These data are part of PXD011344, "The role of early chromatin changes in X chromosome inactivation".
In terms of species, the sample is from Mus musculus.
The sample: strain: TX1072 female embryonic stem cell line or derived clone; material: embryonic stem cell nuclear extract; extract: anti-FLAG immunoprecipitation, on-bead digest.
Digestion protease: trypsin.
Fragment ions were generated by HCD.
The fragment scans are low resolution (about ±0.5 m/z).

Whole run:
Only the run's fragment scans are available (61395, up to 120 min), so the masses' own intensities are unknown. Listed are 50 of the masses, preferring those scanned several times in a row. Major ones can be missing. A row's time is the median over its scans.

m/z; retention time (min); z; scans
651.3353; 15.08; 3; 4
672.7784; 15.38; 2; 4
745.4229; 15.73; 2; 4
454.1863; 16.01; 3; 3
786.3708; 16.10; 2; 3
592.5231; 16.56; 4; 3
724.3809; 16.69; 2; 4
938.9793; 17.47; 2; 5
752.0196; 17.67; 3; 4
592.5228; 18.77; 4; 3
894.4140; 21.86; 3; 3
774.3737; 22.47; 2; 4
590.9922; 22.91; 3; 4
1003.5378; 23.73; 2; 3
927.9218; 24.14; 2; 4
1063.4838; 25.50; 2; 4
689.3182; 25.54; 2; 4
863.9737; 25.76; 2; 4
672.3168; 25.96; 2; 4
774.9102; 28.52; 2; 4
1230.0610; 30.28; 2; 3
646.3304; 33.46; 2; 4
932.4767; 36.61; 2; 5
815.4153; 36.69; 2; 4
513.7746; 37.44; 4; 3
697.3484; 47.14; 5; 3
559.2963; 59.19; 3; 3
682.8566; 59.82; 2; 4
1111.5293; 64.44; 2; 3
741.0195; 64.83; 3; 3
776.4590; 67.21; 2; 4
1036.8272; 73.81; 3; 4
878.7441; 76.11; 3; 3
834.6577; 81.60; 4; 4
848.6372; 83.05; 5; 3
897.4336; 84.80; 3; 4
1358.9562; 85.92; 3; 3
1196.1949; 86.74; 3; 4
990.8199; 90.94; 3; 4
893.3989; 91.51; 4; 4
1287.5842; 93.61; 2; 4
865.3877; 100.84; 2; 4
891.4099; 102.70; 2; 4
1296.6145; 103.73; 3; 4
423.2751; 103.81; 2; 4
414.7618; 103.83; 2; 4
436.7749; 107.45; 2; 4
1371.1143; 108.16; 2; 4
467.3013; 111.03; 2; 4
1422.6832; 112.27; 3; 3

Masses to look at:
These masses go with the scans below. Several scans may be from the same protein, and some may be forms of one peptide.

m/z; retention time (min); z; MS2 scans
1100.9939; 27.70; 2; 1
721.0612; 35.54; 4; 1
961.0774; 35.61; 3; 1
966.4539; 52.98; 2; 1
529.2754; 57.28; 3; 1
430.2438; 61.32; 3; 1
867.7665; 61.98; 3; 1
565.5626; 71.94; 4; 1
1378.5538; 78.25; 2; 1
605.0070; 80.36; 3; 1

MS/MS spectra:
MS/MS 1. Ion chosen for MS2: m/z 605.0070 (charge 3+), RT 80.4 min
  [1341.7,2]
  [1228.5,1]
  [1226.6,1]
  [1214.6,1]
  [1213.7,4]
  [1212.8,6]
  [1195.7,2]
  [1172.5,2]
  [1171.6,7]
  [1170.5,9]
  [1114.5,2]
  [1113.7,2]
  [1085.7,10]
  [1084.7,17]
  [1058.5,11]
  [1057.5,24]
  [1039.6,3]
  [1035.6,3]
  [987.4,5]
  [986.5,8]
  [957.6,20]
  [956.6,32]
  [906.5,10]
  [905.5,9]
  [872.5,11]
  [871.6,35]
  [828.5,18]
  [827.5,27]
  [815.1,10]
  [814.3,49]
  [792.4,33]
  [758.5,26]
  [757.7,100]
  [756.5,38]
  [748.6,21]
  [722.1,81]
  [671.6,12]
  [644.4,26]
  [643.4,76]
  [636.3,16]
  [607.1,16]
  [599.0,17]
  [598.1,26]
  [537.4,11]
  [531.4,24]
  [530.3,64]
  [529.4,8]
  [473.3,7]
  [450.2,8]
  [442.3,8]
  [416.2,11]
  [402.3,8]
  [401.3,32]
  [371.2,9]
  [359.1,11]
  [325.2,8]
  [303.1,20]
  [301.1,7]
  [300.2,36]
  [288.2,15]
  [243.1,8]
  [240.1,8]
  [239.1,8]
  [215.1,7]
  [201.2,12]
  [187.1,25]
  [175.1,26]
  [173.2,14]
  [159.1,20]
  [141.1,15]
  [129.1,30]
Sequence: ADLATEQKEALLELLR (prob. 99%)
Interpreted peaks:
159.1	a2
175.1	y1
187.1	b2
201.2	y3^2+
288.2	y2
300.2	b3
371.2	b4
401.3	y3
402.3	y3 13C
529.4	b10^2+
530.3	y4
531.4	y4 13C
607.1	y10^2+
643.4	y5
644.4	y5 13C
671.6	y11^2+
722.1	y12^2+
748.6	y13-H2O^2+
756.5	y6
757.7	y13^2+
814.3	y14^2+
827.5	y7
828.5	y7 13C
871.6	y15^2+
956.6	y8
957.6	y8 13C
986.5	b9
987.4	b9 13C
1039.6	b10-H2O
1057.5	b10
1058.5	b10 13C
1084.7	y9
1085.7	y9 13C
1170.5	b11
1171.6	b11 13C
1195.7	y10-NH3
1212.8	y10
1213.7	y10 13C
1341.7	y11

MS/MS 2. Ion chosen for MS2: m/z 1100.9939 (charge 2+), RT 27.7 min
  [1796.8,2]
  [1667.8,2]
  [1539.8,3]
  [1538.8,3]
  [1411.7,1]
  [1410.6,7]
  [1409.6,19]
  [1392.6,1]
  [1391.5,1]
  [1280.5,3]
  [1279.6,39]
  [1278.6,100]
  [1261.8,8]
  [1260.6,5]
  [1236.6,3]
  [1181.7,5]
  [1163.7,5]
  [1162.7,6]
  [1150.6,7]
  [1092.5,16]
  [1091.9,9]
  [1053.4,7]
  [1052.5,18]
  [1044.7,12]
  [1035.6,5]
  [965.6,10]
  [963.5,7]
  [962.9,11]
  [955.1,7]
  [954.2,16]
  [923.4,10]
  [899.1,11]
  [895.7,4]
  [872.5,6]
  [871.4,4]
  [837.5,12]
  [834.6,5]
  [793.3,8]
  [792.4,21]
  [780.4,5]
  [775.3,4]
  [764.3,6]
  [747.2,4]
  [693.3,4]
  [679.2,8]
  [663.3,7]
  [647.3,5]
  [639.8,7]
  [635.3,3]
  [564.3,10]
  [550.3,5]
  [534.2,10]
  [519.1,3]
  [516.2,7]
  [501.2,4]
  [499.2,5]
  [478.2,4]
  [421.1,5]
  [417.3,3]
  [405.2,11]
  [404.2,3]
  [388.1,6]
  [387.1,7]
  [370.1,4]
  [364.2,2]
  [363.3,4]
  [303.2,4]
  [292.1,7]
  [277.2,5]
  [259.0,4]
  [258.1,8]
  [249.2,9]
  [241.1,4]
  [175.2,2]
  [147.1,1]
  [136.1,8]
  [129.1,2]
Sequence: IYQEEEMPESGAGSEFNRK (prob. 99%)
Interpreted peaks:
129.1	y1-H2O
136.1	imm Y
147.1	y1
249.2	a2
277.2	b2
303.2	y2
387.1	b3-H2O
405.2	b3
417.3	y3
516.2	b4-H2O
534.2	b4
564.3	y4
635.3	a5
639.8	y12^2+
663.3	b5
693.3	y5
764.3	a6
775.3	b6-NH3
780.4	y6
792.4	b6
793.3	b6 13C
834.6	y15^2+
837.5	y7
899.1	y16^2+
923.4	b7
962.9	y17^2+
965.6	y9
1044.7	y18^2+
1052.5	y10
1053.4	y10 13C
1091.9	p-H2O^2+
1236.6	b10
1260.6	y12-H2O
1278.6	y12
1279.6	y12 13C
1392.6	y13-NH3
1409.6	y13
1410.6	y13 13C
1538.8	y14
1539.8	y14 13C
1667.8	y15
1796.8	y16

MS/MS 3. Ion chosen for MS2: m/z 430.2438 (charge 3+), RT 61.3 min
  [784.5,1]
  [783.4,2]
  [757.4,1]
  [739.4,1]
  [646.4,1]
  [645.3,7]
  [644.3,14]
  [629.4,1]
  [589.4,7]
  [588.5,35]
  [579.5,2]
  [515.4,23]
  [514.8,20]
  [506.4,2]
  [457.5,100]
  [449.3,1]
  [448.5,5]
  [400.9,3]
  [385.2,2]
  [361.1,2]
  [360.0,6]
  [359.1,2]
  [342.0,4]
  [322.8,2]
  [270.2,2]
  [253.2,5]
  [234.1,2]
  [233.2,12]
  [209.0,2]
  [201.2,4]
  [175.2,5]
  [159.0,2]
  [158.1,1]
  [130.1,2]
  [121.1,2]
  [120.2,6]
Sequence: LFDIRPVWSR (prob. 99%)
Interpreted peaks:
120.2	imm F
159.0	imm W
175.2	y1
233.2	a2
400.9	y6^2+
457.5	y7^2+
514.8	y8^2+ or b8^2+
588.5	y9^2+
644.3	y5
783.4	y6-NH3
784.5	y6-NH3 13C

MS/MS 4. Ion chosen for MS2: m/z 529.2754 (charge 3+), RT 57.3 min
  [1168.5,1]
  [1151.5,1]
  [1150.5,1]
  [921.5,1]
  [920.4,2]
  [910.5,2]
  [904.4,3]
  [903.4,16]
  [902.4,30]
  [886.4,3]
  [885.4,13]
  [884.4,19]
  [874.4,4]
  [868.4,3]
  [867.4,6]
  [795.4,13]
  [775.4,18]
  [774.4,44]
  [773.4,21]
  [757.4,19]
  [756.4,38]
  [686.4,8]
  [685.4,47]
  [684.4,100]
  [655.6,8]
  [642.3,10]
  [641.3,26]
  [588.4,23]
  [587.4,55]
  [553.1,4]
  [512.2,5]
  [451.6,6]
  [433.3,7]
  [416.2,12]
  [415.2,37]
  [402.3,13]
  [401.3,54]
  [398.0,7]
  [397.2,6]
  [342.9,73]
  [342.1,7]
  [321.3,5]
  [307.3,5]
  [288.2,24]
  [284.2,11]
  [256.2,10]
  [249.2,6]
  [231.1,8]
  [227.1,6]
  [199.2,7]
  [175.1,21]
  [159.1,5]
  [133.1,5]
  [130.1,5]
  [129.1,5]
Sequence: EFRPEDQPWLLR (prob. 99%)
Interpreted peaks:
159.1	imm W
175.1	y1
249.2	a2
288.2	y2
342.9	y5^2+
401.3	y3
402.3	y3 13C
415.2	b3-H2O
433.3	b3
512.2	b4-H2O
587.4	y4
588.4	y4 13C
655.6	y10^2+
684.4	y5
685.4	y5 13C
756.4	b6-H2O
757.4	b6-H2O 13C
774.4	b6
775.4	b6 13C
795.4	y6-NH3
884.4	b7-H2O
885.4	b7-H2O 13C
902.4	b7
903.4	b7 13C

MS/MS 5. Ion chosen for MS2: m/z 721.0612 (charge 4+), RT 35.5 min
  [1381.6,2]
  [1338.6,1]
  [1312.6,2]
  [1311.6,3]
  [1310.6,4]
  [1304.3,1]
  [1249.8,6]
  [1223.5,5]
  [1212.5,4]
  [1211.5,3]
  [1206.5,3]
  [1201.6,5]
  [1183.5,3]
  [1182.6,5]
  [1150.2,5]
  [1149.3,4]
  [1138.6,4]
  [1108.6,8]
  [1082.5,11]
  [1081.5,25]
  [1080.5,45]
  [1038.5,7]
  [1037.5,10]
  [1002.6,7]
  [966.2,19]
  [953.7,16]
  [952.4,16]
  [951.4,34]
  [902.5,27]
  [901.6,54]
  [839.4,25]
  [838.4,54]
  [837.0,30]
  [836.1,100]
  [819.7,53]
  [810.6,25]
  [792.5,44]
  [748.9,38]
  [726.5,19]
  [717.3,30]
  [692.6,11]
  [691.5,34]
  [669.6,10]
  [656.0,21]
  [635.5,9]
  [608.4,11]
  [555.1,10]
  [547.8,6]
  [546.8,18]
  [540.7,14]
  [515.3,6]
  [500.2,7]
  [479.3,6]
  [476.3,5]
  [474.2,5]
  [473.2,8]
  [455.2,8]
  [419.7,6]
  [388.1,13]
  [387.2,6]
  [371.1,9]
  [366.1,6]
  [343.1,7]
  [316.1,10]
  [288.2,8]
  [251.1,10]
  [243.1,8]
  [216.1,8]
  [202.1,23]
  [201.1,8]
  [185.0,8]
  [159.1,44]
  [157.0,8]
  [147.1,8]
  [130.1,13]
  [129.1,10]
Sequence: IHDLEDDLEMSSDASDASGEEGSRTSK (prob. 99%)
Interpreted peaks:
129.1	y1-H2O
130.1	y1-NH3
147.1	y1
216.1	y2-H2O
251.1	b2
366.1	b3
419.7	b7^2+
473.2	y4-H2O
479.3	b4
540.7	b9^2+
555.1	y11^2+
608.4	b5
635.5	y6
656.0	y13^2+
691.5	y14^2+
748.9	y15^2+
792.5	y16^2+
836.1	y17^2+
838.4	b7
839.4	b7 13C
901.6	y18^2+
951.4	b8
952.4	b8 13C
966.2	y19^2+
1037.5	y10
1038.5	y10 13C
1080.5	b9
1081.5	b9 13C
1108.6	y11
1206.5	y12-NH3
1211.5	b10
1223.5	y12
1310.6	y13
1311.6	y13 13C
1381.6	y14

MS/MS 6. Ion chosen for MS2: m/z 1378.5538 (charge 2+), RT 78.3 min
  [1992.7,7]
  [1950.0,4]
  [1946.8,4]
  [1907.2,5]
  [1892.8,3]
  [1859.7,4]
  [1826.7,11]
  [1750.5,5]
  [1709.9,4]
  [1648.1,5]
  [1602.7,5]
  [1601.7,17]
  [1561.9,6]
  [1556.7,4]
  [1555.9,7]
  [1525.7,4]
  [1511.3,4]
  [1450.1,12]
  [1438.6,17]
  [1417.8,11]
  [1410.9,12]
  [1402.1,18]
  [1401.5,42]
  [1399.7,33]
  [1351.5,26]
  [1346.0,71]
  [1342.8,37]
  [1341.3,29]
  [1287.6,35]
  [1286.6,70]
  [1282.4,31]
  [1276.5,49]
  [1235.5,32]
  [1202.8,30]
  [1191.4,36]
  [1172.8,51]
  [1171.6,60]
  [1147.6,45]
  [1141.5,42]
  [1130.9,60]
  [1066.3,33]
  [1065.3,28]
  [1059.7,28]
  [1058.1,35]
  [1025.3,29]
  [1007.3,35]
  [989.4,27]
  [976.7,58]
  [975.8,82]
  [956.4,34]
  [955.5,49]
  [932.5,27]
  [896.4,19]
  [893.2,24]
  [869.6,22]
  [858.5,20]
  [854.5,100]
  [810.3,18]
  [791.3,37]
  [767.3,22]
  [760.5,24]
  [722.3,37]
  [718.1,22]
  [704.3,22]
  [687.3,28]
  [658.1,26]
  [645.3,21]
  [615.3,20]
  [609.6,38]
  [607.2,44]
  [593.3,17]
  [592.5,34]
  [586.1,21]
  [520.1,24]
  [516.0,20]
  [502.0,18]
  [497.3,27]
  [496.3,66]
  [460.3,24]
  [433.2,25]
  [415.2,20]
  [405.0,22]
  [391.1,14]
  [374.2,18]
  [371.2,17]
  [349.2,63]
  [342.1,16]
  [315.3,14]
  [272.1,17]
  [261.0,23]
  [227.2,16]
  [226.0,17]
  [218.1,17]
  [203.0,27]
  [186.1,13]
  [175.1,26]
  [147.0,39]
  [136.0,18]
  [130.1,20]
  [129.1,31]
Sequence: DSSDDSDSSEESDIDSETSSALFMAK picked at isotope +1 (prob. 99%)
Interpreted peaks:
129.1	y1-H2O
147.0	y1
175.1	a2
186.1	b2-NH3
203.0	b2
218.1	y2
272.1	b3-H2O
349.2	y3
405.0	b4
496.3	y4
497.3	y4 13C
520.1	b5
607.2	b6
609.6	y5
704.3	b7-H2O
722.3	b7
767.3	y7
791.3	b8-H2O
854.5	y8
896.4	b9
955.5	y9
956.4	y9 13C
1007.3	b10-H2O
1025.3	b10
1171.6	y11
1172.8	y11 13C
1286.6	y12
1287.6	y12 13C
1399.7	y13
1601.7	y15
1602.7	y15 13C
1859.7	y17
1946.8	y18

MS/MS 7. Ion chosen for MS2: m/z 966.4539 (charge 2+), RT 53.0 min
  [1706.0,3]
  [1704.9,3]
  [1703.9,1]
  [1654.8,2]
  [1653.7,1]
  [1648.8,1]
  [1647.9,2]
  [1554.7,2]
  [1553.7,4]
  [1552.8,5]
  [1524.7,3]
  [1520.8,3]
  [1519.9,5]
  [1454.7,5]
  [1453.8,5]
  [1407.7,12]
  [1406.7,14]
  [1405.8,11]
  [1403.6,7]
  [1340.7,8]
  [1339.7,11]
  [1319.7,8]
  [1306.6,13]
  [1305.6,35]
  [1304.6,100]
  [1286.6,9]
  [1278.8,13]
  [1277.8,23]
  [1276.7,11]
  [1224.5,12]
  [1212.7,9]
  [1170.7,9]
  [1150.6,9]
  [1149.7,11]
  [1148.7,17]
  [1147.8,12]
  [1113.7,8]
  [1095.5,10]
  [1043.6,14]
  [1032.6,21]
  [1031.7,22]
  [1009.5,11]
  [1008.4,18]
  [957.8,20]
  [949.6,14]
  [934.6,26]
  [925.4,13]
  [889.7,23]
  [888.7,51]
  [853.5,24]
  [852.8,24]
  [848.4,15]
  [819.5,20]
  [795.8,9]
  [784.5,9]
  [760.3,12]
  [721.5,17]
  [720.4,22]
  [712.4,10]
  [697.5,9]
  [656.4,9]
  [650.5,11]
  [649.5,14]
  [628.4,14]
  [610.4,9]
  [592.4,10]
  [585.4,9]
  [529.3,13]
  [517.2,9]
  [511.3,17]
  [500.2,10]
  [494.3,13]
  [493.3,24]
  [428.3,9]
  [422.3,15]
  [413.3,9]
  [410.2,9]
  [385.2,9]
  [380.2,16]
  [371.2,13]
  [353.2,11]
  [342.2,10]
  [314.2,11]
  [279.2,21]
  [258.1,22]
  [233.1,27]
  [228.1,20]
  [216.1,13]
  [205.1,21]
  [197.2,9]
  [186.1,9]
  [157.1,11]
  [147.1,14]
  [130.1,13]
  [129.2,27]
Sequence: ELQSAVPRDVEDGGVTME (prob. 99%)
Interpreted peaks:
279.2	y2
353.2	b3-H2O
371.2	b3
380.2	y3
511.3	b5-H2O
529.3	b5
610.4	b6-H2O
628.4	b6
697.5	a7
853.5	a8
957.8	p-H2O^2+
1095.5	b10
1224.5	b11
1286.6	y12-H2O
1304.6	y12
1305.6	y12 13C
1339.7	b12
1340.7	b12 13C
1403.6	y13
1453.8	b14
1454.7	b14 13C
1524.7	a15
1552.8	b15
1553.7	b15 13C
1653.7	b16

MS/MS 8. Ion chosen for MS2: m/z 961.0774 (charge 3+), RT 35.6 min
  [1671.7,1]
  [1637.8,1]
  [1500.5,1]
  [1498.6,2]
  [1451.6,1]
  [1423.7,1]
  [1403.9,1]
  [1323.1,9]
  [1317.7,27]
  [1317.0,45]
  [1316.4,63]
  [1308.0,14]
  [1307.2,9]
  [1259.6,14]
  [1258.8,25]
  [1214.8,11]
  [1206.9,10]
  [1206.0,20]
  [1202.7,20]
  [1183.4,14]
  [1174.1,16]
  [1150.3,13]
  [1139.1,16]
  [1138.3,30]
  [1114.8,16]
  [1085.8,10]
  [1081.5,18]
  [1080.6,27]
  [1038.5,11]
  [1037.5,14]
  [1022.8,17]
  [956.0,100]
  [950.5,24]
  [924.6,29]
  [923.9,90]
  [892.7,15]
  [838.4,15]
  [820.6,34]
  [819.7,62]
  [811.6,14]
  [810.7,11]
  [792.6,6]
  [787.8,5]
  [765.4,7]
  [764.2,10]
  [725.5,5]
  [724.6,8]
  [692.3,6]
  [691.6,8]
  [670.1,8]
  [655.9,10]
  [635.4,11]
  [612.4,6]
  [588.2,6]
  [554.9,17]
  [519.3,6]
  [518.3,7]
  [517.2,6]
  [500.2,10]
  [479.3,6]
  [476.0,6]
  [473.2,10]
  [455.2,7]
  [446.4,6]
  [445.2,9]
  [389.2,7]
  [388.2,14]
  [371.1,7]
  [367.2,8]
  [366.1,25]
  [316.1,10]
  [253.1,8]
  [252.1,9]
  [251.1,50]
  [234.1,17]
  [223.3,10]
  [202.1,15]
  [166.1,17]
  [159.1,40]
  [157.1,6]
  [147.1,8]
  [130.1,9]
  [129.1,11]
The same neutral mass as scan 5, in a different charge state and at about the same time. The peaks in common include that scan's b9, y1, y6, y10, y11^2+, y13^2+, y14^2+ and y16^2+.
Sequence: IHDLEDDLEMSSDASDASGEEGSRTSK (prob. 99%)
Interpreted peaks:
129.1	y1-H2O
147.1	y1
234.1	y2
251.1	b2
366.1	b3
367.2	b3 13C
473.2	y4-H2O
479.3	b4
554.9	y11^2+
612.4	y12^2+
635.4	y6
655.9	y13^2+
691.6	y14^2+
792.6	y16^2+
838.4	b7
923.9	y26^3+
950.5	y9
1022.8	y20^2+
1037.5	y10
1038.5	y10 13C
1080.6	b9
1081.5	b9 13C
1258.8	y24^2+
1307.2	y25-H2O^2+
1316.4	y25^2+
1500.5	b13

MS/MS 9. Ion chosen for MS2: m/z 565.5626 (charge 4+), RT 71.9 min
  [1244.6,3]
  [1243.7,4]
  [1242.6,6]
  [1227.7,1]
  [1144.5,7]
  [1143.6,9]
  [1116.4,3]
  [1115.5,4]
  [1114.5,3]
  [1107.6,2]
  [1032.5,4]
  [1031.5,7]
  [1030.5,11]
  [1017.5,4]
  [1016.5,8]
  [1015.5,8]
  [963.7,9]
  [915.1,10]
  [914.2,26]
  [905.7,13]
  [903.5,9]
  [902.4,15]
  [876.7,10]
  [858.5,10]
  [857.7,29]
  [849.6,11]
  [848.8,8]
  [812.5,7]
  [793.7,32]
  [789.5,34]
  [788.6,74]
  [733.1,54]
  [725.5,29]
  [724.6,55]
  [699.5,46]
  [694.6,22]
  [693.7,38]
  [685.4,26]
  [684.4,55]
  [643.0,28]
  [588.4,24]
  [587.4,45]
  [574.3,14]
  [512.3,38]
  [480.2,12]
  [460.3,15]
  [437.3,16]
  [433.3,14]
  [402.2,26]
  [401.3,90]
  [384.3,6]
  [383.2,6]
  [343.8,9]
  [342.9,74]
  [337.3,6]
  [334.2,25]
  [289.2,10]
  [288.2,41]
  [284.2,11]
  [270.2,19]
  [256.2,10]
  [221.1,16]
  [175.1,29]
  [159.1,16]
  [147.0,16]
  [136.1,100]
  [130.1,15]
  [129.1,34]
Relative to scan 4, this peptide measures about 673.42 Da heavier. Shared peaks include that scan's y1, y2, y3, y4, y5 and y5^2+.
Sequence: YGIVLKEFRPEDQPWLLR (prob. 99%)
Interpreted peaks:
136.1	imm Y
159.1	imm W
175.1	y1
221.1	b2
270.2	y2-H2O
288.2	y2
334.2	b3
342.9	y5^2+
383.2	y3-H2O
401.3	y3
402.2	y3 13C
433.3	b4
437.3	y10^3+
587.4	y4
643.0	y15^3+
684.4	y5
685.4	y5 13C
699.5	y17^3+
724.6	b12^2+
788.6	b13^2+
793.7	y12^2+
812.5	y6
857.7	y13^2+
914.2	y14^2+
963.7	y15^2+

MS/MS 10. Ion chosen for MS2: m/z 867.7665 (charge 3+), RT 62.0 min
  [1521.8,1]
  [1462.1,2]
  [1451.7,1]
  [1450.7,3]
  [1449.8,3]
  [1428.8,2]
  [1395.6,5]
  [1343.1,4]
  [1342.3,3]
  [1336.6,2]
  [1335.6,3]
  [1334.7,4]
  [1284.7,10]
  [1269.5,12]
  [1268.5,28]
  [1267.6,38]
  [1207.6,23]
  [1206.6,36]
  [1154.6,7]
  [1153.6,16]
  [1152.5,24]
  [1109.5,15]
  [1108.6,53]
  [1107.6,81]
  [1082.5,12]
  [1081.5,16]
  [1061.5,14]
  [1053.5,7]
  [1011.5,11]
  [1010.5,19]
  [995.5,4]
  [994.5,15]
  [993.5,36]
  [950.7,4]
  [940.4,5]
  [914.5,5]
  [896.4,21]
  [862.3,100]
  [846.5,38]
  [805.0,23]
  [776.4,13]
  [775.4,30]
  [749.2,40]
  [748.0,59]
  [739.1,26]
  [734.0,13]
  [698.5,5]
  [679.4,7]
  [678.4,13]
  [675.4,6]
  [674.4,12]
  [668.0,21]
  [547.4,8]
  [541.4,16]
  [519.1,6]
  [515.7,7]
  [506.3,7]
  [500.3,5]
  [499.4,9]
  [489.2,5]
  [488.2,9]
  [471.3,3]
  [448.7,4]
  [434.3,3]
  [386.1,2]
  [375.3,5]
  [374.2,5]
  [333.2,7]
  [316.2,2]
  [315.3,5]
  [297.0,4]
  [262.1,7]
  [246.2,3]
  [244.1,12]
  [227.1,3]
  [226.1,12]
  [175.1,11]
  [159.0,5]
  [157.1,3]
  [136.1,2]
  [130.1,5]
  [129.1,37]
Sequence: RYNIMAFNAADKVNFATWNQAR (prob. 99%)
Interpreted peaks:
129.1	a1
136.1	imm Y
157.1	y1-H2O
159.0	imm W
175.1	y1
246.2	y2
374.2	y3
375.3	b6^2+
434.3	b3
448.7	b7^2+
471.3	y4-NH3
488.2	y4
541.4	b9^2+
547.4	b4
668.0	y11^2+
674.4	y5
675.4	y5 13C
678.4	b5
679.4	b5 13C
698.5	b12^2+
739.1	b13-H2O^2+
748.0	b13^2+
775.4	y6
776.4	y6 13C
805.0	b14^2+
846.5	y7
896.4	b7
993.5	y8
994.5	y8 13C
1010.5	b8
1011.5	b8 13C
1053.5	a9
1081.5	b9
1082.5	b9 13C
1107.6	y9
1108.6	y9 13C
1152.5	b10
1153.6	b10 13C
1206.6	y10
1207.6	y10 13C
1267.6	b11
1268.5	b11 13C
1334.7	y11
1335.6	y11 13C
1395.6	b12
1449.8	y12
1450.7	y12 13C

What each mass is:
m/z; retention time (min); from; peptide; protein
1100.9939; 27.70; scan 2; IYQEEEMPESGAGSEFNRK; Gtf2f1
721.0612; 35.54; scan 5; IHDLEDDLEMSSDASDASGEEGSRTSK; Gtf2f1
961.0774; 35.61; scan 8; IHDLEDDLEMSSDASDASGEEGSRTSK; Gtf2f1
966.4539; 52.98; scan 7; ELQSAVPRDVEDGGVTME; Bysl
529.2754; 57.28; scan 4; EFRPEDQPWLLR; Gtf2f1
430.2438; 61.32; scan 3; LFDIRPVWSR; Gtf3c5
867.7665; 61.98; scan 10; RYNIMAFNAADKVNFATWNQAR; Gtf2f1
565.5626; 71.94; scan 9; YGIVLKEFRPEDQPWLLR; Gtf2f1
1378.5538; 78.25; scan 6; DSSDDSDSSEESDIDSETSSALFMAK picked at isotope +1; Gtf2f1
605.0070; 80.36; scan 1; ADLATEQKEALLELLR; Bysl

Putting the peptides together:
- Scans 1 and 7: 2 peptides of Bystin (Bysl, O54825). These scans cover residues 390-405 and 419-436 of its 436 residues.
- Scans 2, 4, 5, 6, 8, 9 and 10: 6 peptides of General transcription factor IIF subunit 1 (Gtf2f1, Q3THK3). These scans cover residues 25-46, 56-74, 84-101, 207-233 and 340-365 of its 508 residues.